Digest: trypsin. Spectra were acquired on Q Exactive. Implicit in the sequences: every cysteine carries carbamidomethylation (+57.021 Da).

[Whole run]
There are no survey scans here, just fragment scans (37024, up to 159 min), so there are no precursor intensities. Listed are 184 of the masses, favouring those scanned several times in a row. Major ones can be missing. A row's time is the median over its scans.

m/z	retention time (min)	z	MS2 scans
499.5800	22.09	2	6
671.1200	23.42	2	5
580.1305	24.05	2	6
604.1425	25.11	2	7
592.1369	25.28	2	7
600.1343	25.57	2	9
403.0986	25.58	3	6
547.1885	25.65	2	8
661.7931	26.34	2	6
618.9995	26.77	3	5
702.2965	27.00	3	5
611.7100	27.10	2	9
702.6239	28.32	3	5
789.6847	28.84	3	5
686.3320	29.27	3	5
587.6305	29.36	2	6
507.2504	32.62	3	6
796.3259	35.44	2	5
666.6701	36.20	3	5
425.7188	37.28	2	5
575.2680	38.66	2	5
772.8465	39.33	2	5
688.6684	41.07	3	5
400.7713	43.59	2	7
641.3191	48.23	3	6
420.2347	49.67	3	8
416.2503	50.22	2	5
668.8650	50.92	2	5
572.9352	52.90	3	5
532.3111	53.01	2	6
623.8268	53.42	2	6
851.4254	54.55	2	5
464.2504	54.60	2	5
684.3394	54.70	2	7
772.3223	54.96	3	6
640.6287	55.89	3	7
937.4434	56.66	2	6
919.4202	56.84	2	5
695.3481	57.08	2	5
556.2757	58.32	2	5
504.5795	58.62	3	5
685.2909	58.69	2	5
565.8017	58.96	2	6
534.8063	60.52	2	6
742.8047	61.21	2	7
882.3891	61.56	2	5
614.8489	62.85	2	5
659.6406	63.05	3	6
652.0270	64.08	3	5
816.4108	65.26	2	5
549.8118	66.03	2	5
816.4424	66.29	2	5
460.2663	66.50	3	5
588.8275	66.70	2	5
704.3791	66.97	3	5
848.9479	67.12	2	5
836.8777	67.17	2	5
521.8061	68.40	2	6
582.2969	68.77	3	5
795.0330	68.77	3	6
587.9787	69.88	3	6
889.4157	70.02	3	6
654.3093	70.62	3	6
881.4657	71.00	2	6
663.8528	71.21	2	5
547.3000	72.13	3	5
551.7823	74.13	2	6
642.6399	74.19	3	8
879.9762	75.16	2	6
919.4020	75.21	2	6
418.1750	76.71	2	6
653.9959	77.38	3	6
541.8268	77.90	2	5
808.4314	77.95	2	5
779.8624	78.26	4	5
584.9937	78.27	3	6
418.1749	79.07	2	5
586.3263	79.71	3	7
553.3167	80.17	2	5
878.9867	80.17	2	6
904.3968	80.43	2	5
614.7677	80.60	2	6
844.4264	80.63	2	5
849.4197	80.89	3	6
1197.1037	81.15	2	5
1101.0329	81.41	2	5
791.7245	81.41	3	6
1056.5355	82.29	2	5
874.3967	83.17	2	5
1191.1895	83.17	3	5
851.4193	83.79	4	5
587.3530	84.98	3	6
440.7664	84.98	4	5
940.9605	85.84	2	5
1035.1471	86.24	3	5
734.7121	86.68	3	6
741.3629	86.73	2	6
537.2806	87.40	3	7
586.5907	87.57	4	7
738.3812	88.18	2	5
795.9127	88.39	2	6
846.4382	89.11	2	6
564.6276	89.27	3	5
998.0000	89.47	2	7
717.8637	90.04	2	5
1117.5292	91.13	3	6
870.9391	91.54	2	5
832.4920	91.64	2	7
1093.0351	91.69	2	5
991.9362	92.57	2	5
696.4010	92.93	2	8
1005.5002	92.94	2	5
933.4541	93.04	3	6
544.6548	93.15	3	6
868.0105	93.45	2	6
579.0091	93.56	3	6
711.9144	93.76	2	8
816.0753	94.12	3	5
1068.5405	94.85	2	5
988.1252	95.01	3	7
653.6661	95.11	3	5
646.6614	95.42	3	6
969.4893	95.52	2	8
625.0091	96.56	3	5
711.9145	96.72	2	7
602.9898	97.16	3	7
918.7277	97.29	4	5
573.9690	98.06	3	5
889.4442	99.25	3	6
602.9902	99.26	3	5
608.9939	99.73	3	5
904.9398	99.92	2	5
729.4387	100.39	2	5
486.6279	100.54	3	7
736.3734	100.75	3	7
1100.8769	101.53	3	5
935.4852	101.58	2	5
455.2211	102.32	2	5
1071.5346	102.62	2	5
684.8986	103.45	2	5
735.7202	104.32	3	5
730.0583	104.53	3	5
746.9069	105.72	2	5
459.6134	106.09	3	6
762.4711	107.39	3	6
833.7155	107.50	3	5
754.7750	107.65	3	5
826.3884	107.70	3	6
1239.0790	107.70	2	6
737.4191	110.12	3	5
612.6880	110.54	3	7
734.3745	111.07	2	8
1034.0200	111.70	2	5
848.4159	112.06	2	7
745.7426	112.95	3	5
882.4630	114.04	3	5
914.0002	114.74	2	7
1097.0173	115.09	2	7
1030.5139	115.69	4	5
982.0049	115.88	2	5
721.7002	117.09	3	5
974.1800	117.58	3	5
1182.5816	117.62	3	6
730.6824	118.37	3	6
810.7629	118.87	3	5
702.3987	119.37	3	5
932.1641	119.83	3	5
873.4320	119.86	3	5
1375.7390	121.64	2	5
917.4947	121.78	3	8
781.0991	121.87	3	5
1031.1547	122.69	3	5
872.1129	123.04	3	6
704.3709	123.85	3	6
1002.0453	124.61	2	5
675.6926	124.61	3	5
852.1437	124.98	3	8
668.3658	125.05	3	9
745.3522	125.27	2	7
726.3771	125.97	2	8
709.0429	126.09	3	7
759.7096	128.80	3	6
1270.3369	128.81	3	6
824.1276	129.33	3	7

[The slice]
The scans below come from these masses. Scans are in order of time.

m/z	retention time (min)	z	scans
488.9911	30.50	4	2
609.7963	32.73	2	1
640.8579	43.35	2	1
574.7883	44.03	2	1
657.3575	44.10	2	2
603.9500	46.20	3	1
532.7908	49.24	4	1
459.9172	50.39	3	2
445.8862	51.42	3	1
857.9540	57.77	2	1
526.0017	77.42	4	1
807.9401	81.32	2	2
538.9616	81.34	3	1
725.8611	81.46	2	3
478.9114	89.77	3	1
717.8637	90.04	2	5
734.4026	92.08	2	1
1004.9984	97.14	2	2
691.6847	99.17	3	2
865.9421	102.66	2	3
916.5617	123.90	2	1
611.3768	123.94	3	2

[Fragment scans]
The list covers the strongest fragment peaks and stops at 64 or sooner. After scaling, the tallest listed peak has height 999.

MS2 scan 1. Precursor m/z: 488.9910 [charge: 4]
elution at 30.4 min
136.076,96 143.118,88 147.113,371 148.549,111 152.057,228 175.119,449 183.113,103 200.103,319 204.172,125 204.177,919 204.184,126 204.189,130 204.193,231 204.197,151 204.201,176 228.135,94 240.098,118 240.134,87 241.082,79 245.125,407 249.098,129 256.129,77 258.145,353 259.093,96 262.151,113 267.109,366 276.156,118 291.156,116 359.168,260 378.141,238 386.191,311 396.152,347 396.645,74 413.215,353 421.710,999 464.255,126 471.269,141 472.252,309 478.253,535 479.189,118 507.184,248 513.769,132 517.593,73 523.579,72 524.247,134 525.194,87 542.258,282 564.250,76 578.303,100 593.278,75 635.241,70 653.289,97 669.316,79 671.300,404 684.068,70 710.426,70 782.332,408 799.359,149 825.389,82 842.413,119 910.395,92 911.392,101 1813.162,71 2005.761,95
Peptide call: RREEAEAIAQQEEHEK
Match probability: 99%
Not ruled out: none close
Fragment assignments:
  147.113 y1
  258.145 y2-H2O
  276.156 y2
  378.141 internal EEH-H2O
  386.191 b6++
  396.152 internal EEH
  413.215 y3
  421.710 b7++
  478.253 b8++
  513.769 b9++
  524.247 y4-H2O
  525.194 internal EEHE
  542.258 y4
  653.289 y5-H2O
  671.300 y5
  782.332 y6-NH3
  799.359 y6
  825.389 b7-NH3
  842.413 b7
  910.395 y7-NH3
  911.392 y7-NH3 isotope

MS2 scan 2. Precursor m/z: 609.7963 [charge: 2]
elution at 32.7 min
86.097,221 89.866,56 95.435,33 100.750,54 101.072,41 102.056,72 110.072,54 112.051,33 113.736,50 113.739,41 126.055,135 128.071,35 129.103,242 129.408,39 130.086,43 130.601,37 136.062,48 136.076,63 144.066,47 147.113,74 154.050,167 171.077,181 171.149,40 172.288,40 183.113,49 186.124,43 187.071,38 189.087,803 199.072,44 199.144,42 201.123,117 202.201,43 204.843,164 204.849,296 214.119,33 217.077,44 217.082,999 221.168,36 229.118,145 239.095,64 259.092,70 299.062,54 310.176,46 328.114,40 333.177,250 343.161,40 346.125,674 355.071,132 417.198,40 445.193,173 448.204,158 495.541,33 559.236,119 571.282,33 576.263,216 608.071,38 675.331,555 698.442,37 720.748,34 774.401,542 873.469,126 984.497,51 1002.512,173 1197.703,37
Peptide call: SEEVVVQDGEK
Match probability: 99%
Not ruled out: none close
Fragment assignments:
  101.072 immonium Q
  102.056 immonium E
  129.103 y1-H2O
  130.086 y1-NH3
  147.113 y1
  171.149 internal VV-CO
  187.071 internal GE
  189.087 a2
  199.072 b2-H2O
  199.144 internal VV
  201.123 internal EV-CO
  217.082 b2
  229.118 internal EV
  259.092 internal EE
  328.114 b3-H2O
  333.177 y3
  343.161 internal VQD
  346.125 b3
  417.198 a4
  445.193 b4
  448.204 y4
  559.236 y5-NH3
  576.263 y5
  675.331 y6
  774.401 y7
  873.469 y8
  984.497 y9-H2O
  1002.512 y9

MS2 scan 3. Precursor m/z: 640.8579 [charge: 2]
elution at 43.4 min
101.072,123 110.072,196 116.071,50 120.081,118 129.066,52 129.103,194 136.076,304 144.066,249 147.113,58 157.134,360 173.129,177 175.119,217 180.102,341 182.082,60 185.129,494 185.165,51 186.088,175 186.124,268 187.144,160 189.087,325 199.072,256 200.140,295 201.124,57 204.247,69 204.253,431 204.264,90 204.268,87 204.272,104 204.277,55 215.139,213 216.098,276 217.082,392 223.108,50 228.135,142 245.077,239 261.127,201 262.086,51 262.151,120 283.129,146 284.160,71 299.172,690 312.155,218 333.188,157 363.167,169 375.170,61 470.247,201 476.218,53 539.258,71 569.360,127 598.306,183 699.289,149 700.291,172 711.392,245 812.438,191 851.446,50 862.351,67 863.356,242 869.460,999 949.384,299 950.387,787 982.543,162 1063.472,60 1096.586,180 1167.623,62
Peptide call: IANLGTLQHASR
Match probability: 99%
Not ruled out: none close
Fragment assignments:
  101.072 immonium Q
  110.072 immonium H
  157.134 a2
  175.119 y1
  185.129 b2
  262.151 y2
  299.172 b3
  333.188 y3
  470.247 y4
  598.306 y5
  711.392 y6
  812.438 y7
  851.446 y8-H2O
  869.460 y8
  982.543 y9
  1096.586 y10
  1167.623 y11

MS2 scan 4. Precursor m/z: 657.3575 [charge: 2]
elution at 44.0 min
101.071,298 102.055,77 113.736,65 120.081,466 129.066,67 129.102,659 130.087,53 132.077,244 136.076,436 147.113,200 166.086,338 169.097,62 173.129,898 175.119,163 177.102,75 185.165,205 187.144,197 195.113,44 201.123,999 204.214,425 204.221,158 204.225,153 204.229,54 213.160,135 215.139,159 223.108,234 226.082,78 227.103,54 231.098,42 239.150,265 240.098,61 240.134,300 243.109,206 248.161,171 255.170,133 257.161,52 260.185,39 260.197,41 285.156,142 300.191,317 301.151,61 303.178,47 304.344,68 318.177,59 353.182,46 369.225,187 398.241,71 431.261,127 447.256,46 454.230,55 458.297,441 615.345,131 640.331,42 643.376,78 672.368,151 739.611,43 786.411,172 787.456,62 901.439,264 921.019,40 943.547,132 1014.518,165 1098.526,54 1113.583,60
Peptide call: SIVLDNGPAAQTK
Match probability: 99%
Not ruled out: none close
Fragment assignments:
  101.071 immonium Q
  129.102 y1-H2O
  130.087 y1-NH3
  147.113 y1
  173.129 a2
  201.123 b2
  240.134 internal PAA
  248.161 y2
  300.191 b3
  301.151 internal AQT
  447.256 y4
  615.345 y6
  672.368 y7
  786.411 y8
  901.439 y9
  1014.518 y10
  1113.583 y11

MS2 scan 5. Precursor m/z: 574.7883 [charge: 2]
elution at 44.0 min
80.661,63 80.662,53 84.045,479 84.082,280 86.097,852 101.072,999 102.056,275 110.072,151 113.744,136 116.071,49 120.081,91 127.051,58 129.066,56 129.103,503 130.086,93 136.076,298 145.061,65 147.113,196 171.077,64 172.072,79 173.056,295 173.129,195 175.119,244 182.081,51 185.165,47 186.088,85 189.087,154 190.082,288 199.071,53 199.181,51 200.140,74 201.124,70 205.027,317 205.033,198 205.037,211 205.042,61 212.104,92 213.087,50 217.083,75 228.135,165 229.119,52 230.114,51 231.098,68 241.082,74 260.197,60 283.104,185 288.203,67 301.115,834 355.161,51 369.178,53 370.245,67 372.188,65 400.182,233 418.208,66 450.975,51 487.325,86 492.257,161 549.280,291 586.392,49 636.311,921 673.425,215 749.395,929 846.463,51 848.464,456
Peptide call: DGQVLSGGPYR
Match probability: 99%
Not ruled out: none close
Fragment assignments:
  84.045 immonium Q-NH3
  86.097 immonium L/I
  101.072 immonium Q
  136.076 immonium Y
  145.061 a2
  173.056 b2
  173.129 internal LS-CO
  175.119 y1
  186.088 internal GQ
  200.140 internal QV-CO
  201.124 internal LS
  212.104 internal GGP
  228.135 internal QV
  283.104 b3-H2O
  301.115 b3
  372.188 a4
  400.182 b4
  418.208 y3-NH3
  492.257 y4
  549.280 y5
  636.311 y6
  749.395 y7
  848.464 y8

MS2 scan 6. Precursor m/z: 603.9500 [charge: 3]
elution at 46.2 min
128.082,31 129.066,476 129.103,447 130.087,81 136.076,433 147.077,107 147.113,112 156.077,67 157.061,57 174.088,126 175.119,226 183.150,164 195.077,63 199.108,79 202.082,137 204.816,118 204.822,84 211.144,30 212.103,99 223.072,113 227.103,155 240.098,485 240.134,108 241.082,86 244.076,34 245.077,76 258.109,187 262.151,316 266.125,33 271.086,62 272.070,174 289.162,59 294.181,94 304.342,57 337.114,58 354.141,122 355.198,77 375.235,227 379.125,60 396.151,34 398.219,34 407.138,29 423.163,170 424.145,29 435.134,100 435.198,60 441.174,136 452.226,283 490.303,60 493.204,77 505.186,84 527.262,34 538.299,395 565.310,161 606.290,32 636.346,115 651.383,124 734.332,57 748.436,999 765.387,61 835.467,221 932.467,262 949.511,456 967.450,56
Peptide call: QCYAPEKPGQCPVFK via the M+1 peak
Match probability: 50%
Not ruled out: Q[+0.9840]CYAPEKPGQCPVFK (10%); QCYAPEKPGQ[+0.9840]CPVFK (10%)
Fragment assignments (first sequence):
  129.103 y1-H2O
  130.087 y1-NH3
  136.076 immonium Y
  147.113 y1
  271.086 b2-H2O
  272.070 b2-NH3
  294.181 y2
  435.134 b3-NH3
  490.303 y4
  505.186 b4-H2O
  932.467 y8

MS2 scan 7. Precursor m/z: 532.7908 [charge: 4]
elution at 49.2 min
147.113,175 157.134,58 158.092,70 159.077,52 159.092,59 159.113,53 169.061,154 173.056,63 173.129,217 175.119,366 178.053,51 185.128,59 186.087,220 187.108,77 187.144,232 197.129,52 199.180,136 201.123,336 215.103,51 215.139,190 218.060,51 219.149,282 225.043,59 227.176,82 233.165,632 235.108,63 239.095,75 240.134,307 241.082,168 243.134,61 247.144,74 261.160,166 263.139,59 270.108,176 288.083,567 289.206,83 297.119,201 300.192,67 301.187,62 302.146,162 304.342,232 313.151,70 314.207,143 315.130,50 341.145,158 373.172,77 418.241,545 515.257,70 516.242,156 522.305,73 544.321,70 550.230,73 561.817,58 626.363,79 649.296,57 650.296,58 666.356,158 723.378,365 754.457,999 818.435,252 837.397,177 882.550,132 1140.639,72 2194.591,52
Peptide call: FLQGQEATIEEKPLSRPGK
Match probability: 90%
Not ruled out: none close
Fragment assignments:
  147.113 y1
  187.108 y2-NH3
  233.165 a2
  261.160 b2
  297.119 internal GQE-H2O
  301.187 y3
  315.130 internal GQE
  544.321 y5
  561.817 y10-H2O++
  754.457 y7
  882.550 y8
  1140.639 y10

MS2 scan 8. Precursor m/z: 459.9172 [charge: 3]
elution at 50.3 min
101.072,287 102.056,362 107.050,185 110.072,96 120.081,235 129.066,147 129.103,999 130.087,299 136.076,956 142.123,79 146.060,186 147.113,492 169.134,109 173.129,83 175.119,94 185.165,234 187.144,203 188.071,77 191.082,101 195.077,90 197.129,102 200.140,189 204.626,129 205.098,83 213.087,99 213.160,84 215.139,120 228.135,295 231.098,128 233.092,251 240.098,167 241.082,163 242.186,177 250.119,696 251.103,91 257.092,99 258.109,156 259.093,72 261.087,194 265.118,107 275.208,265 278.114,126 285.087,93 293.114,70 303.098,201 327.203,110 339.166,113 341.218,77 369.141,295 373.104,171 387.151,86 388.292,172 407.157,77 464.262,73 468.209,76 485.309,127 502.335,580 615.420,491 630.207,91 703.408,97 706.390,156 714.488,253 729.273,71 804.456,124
Peptide call: NYEEQVINLKK
Match probability: 99%
Not ruled out: none close
Fragment assignments:
  101.072 immonium Q
  102.056 immonium E
  129.103 y1-H2O
  130.087 y1-NH3
  136.076 immonium Y
  147.113 y1
  250.119 a2
  261.087 b2-NH3
  275.208 y2
  278.114 b2
  327.203 internal VIN
  341.218 internal QVI
  369.141 internal EEQ-H2O
  387.151 internal EEQ
  388.292 y3
  407.157 b3
  485.309 y4-NH3
  502.335 y4
  615.420 y5
  714.488 y6

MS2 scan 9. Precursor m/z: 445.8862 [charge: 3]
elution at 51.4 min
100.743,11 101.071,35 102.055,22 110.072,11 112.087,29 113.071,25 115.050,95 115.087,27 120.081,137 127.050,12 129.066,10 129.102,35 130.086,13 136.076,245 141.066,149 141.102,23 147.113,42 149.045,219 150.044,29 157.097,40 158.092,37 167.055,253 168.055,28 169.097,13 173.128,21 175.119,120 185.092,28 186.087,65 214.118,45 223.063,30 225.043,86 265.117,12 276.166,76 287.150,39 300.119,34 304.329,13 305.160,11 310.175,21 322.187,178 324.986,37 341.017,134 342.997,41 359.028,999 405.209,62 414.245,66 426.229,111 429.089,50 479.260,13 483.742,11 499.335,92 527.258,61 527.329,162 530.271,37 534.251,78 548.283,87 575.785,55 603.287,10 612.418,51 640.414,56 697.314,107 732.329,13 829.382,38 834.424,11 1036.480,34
Peptide call: GGAPSDFRPEFR
Match probability: 99%
Not ruled out: none close
Fragment assignments:
  102.055 immonium E
  112.087 immonium R-NH3
  115.050 b2
  120.081 immonium F
  158.092 a3
  175.119 y1
  186.087 b3
  300.119 internal PSD
  305.160 y2-NH3
  322.187 y2
  426.229 y6++
  483.742 y7++
  527.258 y8++
  530.271 y4-H2O
  548.283 y4
  575.785 y9++
  603.287 internal PSDFR
  834.424 y6-NH3
  1036.480 y8-NH3
Probably co-isolated: RISGLIYEETR, charge 3, m/z 446.25; its peaks: y2 276.166, y3 405.209, b4 414.245, b5 527.329, y4 534.251, b6 640.414, y5 697.314

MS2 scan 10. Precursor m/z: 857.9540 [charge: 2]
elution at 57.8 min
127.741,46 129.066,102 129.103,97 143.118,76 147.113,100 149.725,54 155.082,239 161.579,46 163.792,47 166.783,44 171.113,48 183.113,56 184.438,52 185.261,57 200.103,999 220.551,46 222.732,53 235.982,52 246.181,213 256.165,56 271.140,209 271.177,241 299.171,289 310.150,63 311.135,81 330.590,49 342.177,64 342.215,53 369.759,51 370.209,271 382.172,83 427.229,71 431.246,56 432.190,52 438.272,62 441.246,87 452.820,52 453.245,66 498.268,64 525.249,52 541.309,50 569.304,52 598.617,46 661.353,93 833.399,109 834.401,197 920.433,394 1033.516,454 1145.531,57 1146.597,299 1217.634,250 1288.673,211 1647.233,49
Peptide call: GAAVQAAILSGDQSAEVK
Match probability: 99%
Not ruled out: none close
Fragment assignments:
  129.066 b2
  129.103 y1-H2O
  143.118 internal AV-CO
  147.113 y1
  171.113 internal AV
  200.103 b3
  246.181 y2
  256.165 internal AAI
  271.140 internal QAA
  271.177 a4
  299.171 b4
  370.209 internal AAVQ
  427.229 b5
  498.268 b6
  541.309 a7
  569.304 b7
  661.353 y6
  833.399 y8
  920.433 y9
  1033.516 y10
  1146.597 y11
  1217.634 y12
  1288.673 y13

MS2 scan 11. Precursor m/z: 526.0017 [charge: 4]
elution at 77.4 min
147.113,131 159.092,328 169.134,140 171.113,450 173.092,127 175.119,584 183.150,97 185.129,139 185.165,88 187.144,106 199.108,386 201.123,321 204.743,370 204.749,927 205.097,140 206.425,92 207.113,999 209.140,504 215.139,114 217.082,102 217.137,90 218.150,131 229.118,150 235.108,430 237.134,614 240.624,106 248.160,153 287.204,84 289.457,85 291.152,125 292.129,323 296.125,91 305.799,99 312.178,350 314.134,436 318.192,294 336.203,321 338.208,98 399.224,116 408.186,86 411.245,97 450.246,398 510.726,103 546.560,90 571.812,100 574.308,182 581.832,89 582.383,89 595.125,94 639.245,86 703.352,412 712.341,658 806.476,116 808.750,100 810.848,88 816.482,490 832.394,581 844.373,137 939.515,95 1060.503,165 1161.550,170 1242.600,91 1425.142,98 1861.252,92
Peptide call: HVVNFDMPTDIEEYVHR
Match probability: 99%
Not ruled out: none close
Fragment assignments:
  175.119 y1
  209.140 a2
  237.134 b2
  296.125 internal PTD-H2O
  312.178 y2
  314.134 internal PTD
  318.192 b3-H2O
  336.203 b3
  408.186 y6-NH3++
  411.245 y3
  450.246 b4
  574.308 y4
  703.352 y5
  712.341 b6
  832.394 y6
  1060.503 y8
  1161.550 y9

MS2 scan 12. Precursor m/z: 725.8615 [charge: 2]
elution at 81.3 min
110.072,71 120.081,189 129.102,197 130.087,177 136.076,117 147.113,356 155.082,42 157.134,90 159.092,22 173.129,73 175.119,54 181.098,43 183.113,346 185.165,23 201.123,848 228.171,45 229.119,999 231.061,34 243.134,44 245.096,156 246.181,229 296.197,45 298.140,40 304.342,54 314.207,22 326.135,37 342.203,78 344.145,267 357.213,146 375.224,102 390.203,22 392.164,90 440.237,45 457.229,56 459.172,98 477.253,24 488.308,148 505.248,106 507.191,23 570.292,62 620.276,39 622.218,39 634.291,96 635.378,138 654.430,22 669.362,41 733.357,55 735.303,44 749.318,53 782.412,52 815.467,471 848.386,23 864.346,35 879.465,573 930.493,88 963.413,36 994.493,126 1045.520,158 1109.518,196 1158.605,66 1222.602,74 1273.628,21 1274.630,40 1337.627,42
Peptide call: LDLDDPM[+15.9949]FLEVK
Match probability: 99%
Not ruled out: none close
Fragment assignments:
  120.081 immonium F
  129.102 y1-H2O
  130.087 y1-NH3
  147.113 y1
  201.123 a2
  228.171 y2-H2O
  229.119 b2
  231.061 internal DD
  243.134 internal LE
  245.096 internal PM[+15.9949]
  246.181 y2
  314.207 a3
  342.203 b3
  344.145 internal DLD
  357.213 y3-H2O
  375.224 y3
  390.203 internal FLE
  392.164 internal PM[+15.9949]F
  440.237 y7++
  457.229 b4
  459.172 internal DLDD
  488.308 y4
  505.248 internal PM[+15.9949]FL
  507.191 internal DPM[+15.9949]F
  634.291 internal PM[+15.9949]FLE
  635.378 y5
  733.357 internal PM[+15.9949]FLEV
  782.412 y6
  815.467 y7-CH4SO
  879.465 y7
  930.493 y8-CH4SO
  963.413 b8
  994.493 y8
  1045.520 y9-CH4SO
  1109.518 y9
  1158.605 y10-CH4SO
  1222.602 y10
  1273.628 y11-CH4SO
  1337.627 y11

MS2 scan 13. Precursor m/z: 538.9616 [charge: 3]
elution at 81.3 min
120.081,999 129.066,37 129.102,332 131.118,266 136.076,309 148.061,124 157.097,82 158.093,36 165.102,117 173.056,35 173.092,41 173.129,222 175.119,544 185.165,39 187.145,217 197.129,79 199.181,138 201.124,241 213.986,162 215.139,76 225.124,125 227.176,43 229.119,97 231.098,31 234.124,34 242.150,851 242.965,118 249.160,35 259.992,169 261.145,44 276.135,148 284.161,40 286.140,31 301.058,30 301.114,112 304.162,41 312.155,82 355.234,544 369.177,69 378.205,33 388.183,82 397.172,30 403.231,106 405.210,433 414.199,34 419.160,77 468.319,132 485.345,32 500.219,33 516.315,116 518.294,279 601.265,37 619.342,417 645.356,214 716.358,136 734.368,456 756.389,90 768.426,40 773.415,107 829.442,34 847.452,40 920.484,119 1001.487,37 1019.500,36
Peptide call: IQLLQGDLDTLTER
Match probability: 99%
Not ruled out: none close
Fragment assignments:
  158.093 y1-NH3
  173.056 internal GD
  175.119 y1
  187.145 internal TL-CO
  197.129 internal TL-H2O
  199.181 internal LL-CO
  201.124 internal DL-CO
  215.139 internal TL
  225.124 b2-NH3
  227.176 internal LL
  229.119 internal DL
  231.098 internal TE
  242.150 b2
  286.140 internal GDL
  301.114 internal QGD
  304.162 y2
  355.234 b3
  388.183 y3-NH3
  405.210 y3
  414.199 internal LQGD
  468.319 b4
  518.294 y4
  619.342 y5
  716.358 y6-H2O
  734.368 y6
  768.426 b7
  829.442 y7-H2O
  847.452 y7
  1001.487 y9-H2O
  1019.500 y9

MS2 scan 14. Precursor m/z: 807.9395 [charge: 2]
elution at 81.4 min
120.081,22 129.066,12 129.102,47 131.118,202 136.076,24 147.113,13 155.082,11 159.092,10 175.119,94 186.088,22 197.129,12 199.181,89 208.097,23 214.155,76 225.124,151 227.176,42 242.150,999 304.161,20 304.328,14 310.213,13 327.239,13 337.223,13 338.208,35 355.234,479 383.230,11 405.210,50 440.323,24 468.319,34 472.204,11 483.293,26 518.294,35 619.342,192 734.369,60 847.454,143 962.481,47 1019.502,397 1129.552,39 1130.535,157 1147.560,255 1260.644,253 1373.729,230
The same neutral mass as scan 13, at another charge and at about the same time. Shared peaks include that scan's y1, y2, y3, y4, y5, y6, y7 and y9.
Peptide call: IQLLQGDLDTLTER
Match probability: 99%
Not ruled out: none close
Fragment assignments:
  175.119 y1
  186.088 internal QG
  199.181 internal LL-CO
  214.155 a2
  225.124 b2-NH3
  227.176 internal LL
  242.150 b2
  304.161 y2
  327.239 a3
  337.223 b3-H2O
  338.208 b3-NH3
  355.234 b3
  405.210 y3
  440.323 a4
  468.319 b4
  483.293 internal QLLQ
  518.294 y4
  619.342 y5
  734.369 y6
  847.454 y7
  962.481 y8
  1019.502 y9
  1129.552 y10-H2O
  1130.535 y10-NH3
  1147.560 y10
  1260.644 y11
  1373.729 y12

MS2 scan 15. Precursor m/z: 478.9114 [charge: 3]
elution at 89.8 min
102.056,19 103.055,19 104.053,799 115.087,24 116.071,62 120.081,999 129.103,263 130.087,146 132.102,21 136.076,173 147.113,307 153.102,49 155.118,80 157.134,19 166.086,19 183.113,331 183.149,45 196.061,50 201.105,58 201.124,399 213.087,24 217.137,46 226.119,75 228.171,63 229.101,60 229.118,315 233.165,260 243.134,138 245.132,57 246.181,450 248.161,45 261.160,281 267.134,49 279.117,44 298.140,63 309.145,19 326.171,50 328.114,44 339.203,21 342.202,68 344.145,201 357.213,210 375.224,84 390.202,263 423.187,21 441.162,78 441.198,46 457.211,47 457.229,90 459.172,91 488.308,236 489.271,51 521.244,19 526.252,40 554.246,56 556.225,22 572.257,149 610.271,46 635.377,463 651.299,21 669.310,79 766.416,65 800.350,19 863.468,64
Relative to scan 12, this peptide measures about 16.00 Da lighter. Recurring here: scan 12's b2, b3, b4, y1, y2, y3, y4 and y5. Moved by the same mass: scan 12's y6 to 766.416, y7 to 863.468.
Peptide call: LDLDDPMFLEVK
Match probability: 99%
Not ruled out: none close
Fragment assignments:
  102.056 immonium E
  104.053 immonium M
  120.081 immonium F
  129.103 y1-H2O
  130.087 y1-NH3
  147.113 y1
  201.105 internal PM-CO
  201.124 a2
  213.087 internal DP
  228.171 y2-H2O
  229.101 internal PM
  229.118 b2
  233.165 internal FL-CO
  243.134 internal LE
  246.181 y2
  261.160 internal FL
  279.117 internal MF
  328.114 internal DDP
  342.202 b3
  344.145 internal DLD
  357.213 y3-H2O
  375.224 y3
  390.202 internal FLE
  441.198 internal LDDP
  457.229 b4
  459.172 internal DLDD
  488.308 y4
  489.271 internal FLEV
  521.244 internal MFLE
  554.246 b5-H2O
  572.257 b5
  635.377 y5
  651.299 b6-H2O
  669.310 b6
  766.416 y6
  800.350 b7
  863.468 y7

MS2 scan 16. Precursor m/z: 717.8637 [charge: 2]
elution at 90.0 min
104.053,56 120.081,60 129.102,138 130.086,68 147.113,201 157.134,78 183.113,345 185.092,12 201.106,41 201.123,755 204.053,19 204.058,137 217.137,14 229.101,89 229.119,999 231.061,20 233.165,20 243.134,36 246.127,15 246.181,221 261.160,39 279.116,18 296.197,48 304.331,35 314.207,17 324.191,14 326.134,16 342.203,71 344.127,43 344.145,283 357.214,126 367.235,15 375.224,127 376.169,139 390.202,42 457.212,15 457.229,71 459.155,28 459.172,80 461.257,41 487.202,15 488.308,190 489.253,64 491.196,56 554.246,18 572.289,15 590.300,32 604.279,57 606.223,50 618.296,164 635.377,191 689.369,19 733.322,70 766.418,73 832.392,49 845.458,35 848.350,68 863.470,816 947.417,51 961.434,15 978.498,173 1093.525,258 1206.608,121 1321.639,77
Same neutral mass as scan 15, at another charge and at about the same time. Shared peaks include that scan's b4, y1, y2, y3, y4, y5, y6 and y7.
Peptide call: LDLDDPMFLEVK
Match probability: 99%
Not ruled out: none close
Fragment assignments:
  104.053 immonium M
  120.081 immonium F
  129.102 y1-H2O
  130.086 y1-NH3
  147.113 y1
  201.106 internal PM-CO
  201.123 a2
  229.101 internal PM
  229.119 b2
  231.061 internal DD
  233.165 internal FL-CO
  243.134 internal LE
  246.181 y2
  261.160 internal FL
  279.116 internal MF
  314.207 a3
  324.191 b3-H2O
  342.203 b3
  344.127 internal DPM
  344.145 internal DLD
  357.214 y3-H2O
  375.224 y3
  376.169 internal PMF
  390.202 internal FLE
  457.229 b4
  459.155 internal DDPM
  459.172 internal DLDD
  488.308 y4
  489.253 internal PMFL
  491.196 internal DPMF
  554.246 b5-H2O
  618.296 internal PMFLE
  635.377 y5
  766.418 y6
  845.458 y7-H2O
  863.470 y7
  947.417 b8
  978.498 y8
  1093.525 y9
  1206.608 y10
  1321.639 y11

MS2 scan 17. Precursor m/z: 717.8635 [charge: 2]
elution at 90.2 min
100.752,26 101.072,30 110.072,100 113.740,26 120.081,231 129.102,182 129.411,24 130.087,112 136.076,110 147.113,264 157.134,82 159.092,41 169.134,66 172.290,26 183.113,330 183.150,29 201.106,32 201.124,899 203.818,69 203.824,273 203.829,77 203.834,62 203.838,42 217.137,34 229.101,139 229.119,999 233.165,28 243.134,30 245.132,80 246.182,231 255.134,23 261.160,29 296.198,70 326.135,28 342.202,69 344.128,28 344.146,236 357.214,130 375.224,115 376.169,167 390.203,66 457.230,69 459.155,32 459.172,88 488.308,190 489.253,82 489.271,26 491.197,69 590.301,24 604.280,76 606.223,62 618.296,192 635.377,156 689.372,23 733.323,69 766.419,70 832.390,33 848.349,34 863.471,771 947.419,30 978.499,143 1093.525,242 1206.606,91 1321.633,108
The same neutral mass as scan 15, at another charge and at about the same time. Recurring here: scan 15's b4, y1, y2, y3, y4, y5, y6 and y7.
Peptide call: LDLDDPMFLEVK
Match probability: 99%
Not ruled out: none close
Fragment assignments:
  120.081 immonium F
  129.102 y1-H2O
  130.087 y1-NH3
  147.113 y1
  201.106 internal PM-CO
  201.124 a2
  229.101 internal PM
  229.119 b2
  233.165 internal FL-CO
  243.134 internal LE
  246.182 y2
  261.160 internal FL
  342.202 b3
  344.128 internal DPM
  344.146 internal DLD
  357.214 y3-H2O
  375.224 y3
  376.169 internal PMF
  390.203 internal FLE
  457.230 b4
  459.155 internal DDPM
  459.172 internal DLDD
  488.308 y4
  489.253 internal PMFL
  489.271 internal FLEV
  491.197 internal DPMF
  618.296 internal PMFLE
  635.377 y5
  766.419 y6
  863.471 y7
  947.419 b8
  978.499 y8
  1093.525 y9
  1206.606 y10
  1321.633 y11

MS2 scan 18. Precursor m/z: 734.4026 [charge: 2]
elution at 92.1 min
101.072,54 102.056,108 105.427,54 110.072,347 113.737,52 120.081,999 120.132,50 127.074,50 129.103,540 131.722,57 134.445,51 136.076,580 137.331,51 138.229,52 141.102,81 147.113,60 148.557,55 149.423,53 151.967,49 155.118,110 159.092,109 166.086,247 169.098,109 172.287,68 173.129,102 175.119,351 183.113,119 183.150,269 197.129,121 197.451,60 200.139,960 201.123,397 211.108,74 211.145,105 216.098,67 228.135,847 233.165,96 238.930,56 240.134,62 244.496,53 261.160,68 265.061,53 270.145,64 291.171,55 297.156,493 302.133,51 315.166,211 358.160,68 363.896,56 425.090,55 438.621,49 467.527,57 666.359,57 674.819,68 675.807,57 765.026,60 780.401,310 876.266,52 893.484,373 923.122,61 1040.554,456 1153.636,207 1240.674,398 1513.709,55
Peptide call: NLSLFINSYLQR
Match probability: 99%
Not ruled out: none close
Fragment assignments:
  101.072 immonium Q
  120.081 immonium F
  136.076 immonium Y
  173.129 internal LS-CO
  175.119 y1
  183.113 internal LS-H2O
  200.139 a2
  201.123 internal LS
  211.108 b2-NH3
  228.135 b2
  233.165 internal LF-CO
  261.160 internal LF
  297.156 b3-H2O
  315.166 b3
  666.359 y5
  780.401 y6
  893.484 y7
  1040.554 y8
  1153.636 y9
  1240.674 y10

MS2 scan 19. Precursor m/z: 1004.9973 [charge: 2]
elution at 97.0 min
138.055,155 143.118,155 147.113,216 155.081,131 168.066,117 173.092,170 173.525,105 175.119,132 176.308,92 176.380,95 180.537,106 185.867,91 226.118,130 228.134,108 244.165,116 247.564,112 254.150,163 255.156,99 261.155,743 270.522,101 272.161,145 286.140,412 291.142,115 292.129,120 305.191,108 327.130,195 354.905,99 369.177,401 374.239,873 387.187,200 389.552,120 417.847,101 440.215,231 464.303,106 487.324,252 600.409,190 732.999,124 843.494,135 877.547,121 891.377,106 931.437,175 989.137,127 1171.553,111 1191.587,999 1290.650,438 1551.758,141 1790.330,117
Peptide call: DGLTAGGFVGCMNELIINK
Match probability: 99%
Not ruled out: none close
Fragment assignments:
  147.113 y1
  155.081 internal TA-H2O
  173.092 internal TA
  228.134 internal IN
  254.150 internal GLT-H2O
  261.155 y2
  272.161 internal GLT
  286.140 b3
  369.177 b4-H2O
  374.239 y3
  387.187 b4
  440.215 b5-H2O
  487.324 y4
  600.409 y5
  843.494 y7
  1191.587 y10
  1290.650 y11
  1551.758 y14

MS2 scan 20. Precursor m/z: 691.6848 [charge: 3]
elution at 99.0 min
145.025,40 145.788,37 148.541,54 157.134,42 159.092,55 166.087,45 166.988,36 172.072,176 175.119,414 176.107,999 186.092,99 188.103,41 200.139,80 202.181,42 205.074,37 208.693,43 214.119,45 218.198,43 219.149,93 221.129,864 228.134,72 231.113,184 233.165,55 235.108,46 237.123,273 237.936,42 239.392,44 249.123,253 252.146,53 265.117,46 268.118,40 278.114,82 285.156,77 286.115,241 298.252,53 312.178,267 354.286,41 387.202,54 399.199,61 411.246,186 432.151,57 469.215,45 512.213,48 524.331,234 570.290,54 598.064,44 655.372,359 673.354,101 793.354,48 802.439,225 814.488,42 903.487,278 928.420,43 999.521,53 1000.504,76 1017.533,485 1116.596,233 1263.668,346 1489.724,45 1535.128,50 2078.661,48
Peptide call: FTYNGNIFVNTFMLVHR
Match probability: 99%
Not ruled out: none close
Fragment assignments:
  172.072 internal NG
  175.119 y1
  200.139 internal NI-CO
  214.119 internal VN
  221.129 a2
  228.134 internal NI
  231.113 b2-H2O
  237.123 internal TY-CO
  249.123 b2
  265.117 internal TY
  278.114 internal YN
  285.156 internal GNI
  286.115 internal NGN
  312.178 y2
  399.199 internal NGNI
  411.246 y3
  524.331 y4
  655.372 y5
  793.354 b7-NH3
  802.439 y6
  903.487 y7
  999.521 y8-H2O
  1000.504 y8-NH3
  1017.533 y8
  1116.596 y9
  1263.668 y10

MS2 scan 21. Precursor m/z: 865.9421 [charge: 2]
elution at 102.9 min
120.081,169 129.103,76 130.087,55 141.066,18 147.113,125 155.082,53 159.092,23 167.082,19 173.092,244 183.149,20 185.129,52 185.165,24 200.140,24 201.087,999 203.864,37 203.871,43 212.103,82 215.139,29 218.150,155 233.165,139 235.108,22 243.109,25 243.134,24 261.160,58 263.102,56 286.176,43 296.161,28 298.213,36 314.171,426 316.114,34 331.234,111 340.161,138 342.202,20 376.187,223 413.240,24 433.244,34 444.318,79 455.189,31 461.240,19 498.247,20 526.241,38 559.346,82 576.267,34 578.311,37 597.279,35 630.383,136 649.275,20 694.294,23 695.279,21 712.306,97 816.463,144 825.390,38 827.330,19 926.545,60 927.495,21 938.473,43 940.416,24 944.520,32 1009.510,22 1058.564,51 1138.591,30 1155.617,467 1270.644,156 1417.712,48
Peptide call: AELFDPNQWADILAK
Match probability: 99%
Not ruled out: none close
Fragment assignments:
  120.081 immonium F
  129.103 y1-H2O
  130.087 y1-NH3
  147.113 y1
  159.092 immonium W
  173.092 a2
  185.129 internal LA
  200.140 y2-H2O
  201.087 b2
  212.103 internal PN
  215.139 internal EL-CO
  218.150 y2
  233.165 internal LF-CO
  235.108 internal FD-CO
  243.109 internal NQ
  243.134 internal EL
  261.160 internal LF
  263.102 internal FD
  286.176 a3
  296.161 b3-H2O
  298.213 internal ILA
  314.171 b3
  331.234 y3
  340.161 internal PNQ
  342.202 internal DIL
  376.187 internal LFD
  413.240 internal ADIL
  433.244 a4
  444.318 y4
  455.189 internal DPNQ
  461.240 b4
  526.241 internal PNQW
  559.346 y5
  576.267 b5
  578.311 y10++
  597.279 internal PNQWA
  630.383 y6
  712.306 internal PNQWAD
  816.463 y7
  927.495 y8-NH3
  944.520 y8
  1058.564 y9
  1138.591 y10-NH3
  1155.617 y10
  1270.644 y11
  1417.712 y12

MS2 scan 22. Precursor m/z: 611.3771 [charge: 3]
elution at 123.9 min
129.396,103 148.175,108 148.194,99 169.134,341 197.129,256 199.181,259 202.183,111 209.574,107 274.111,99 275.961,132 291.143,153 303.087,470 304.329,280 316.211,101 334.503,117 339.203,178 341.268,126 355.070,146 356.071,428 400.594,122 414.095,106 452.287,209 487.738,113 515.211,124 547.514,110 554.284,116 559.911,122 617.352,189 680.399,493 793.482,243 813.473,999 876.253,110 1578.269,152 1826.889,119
Peptide call: ILDPGLAILLPVIDEIK
Match probability: 90%
Not ruled out: none close
Fragment assignments:
  199.181 a2
  339.203 internal PGLA
  452.287 internal PGLAI
  554.284 internal PVIDE
  617.352 y5
  680.399 b7
  793.482 b8
  813.473 y7

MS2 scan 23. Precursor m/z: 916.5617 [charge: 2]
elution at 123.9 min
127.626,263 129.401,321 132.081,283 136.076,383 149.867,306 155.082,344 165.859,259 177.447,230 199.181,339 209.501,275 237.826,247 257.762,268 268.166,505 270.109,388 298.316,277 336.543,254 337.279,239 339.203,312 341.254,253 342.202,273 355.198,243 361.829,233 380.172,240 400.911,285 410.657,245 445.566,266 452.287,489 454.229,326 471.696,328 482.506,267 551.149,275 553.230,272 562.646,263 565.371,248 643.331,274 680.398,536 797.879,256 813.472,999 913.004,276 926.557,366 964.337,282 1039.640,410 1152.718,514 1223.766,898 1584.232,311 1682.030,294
Peptide call: ILDPGLAILLPVIDEIK
Match probability: 90%
Not ruled out: none close
Fragment assignments:
  199.181 a2
  268.166 internal PGL
  270.109 internal DPG
  339.203 internal PGLA
  342.202 b3
  452.287 internal PGLAI
  565.371 internal PGLAIL
  680.398 b7
  813.472 y7
  926.557 y8
  1039.640 y9
  1152.718 y10
  1223.766 y11

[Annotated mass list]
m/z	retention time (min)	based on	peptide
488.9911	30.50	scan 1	RREEAEAIAQQEEHEK
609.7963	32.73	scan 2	SEEVVVQDGEK
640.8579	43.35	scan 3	IANLGTLQHASR
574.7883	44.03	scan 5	DGQVLSGGPYR
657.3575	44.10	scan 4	SIVLDNGPAAQTK
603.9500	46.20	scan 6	QCYAPEKPGQCPVFK via the M+1 peak (uncertain)
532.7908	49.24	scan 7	FLQGQEATIEEKPLSRPGK
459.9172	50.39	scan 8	NYEEQVINLKK
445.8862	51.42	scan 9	GGAPSDFRPEFR
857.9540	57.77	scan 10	GAAVQAAILSGDQSAEVK
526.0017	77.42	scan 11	HVVNFDMPTDIEEYVHR
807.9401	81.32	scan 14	IQLLQGDLDTLTER
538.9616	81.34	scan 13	IQLLQGDLDTLTER
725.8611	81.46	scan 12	LDLDDPM[+15.9949]FLEVK
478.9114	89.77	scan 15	LDLDDPMFLEVK
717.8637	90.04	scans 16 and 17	LDLDDPMFLEVK
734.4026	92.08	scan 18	NLSLFINSYLQR
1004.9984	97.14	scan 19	DGLTAGGFVGCMNELIINK
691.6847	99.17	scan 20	FTYNGNIFVNTFMLVHR
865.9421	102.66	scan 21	AELFDPNQWADILAK
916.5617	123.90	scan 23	ILDPGLAILLPVIDEIK
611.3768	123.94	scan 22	ILDPGLAILLPVIDEIK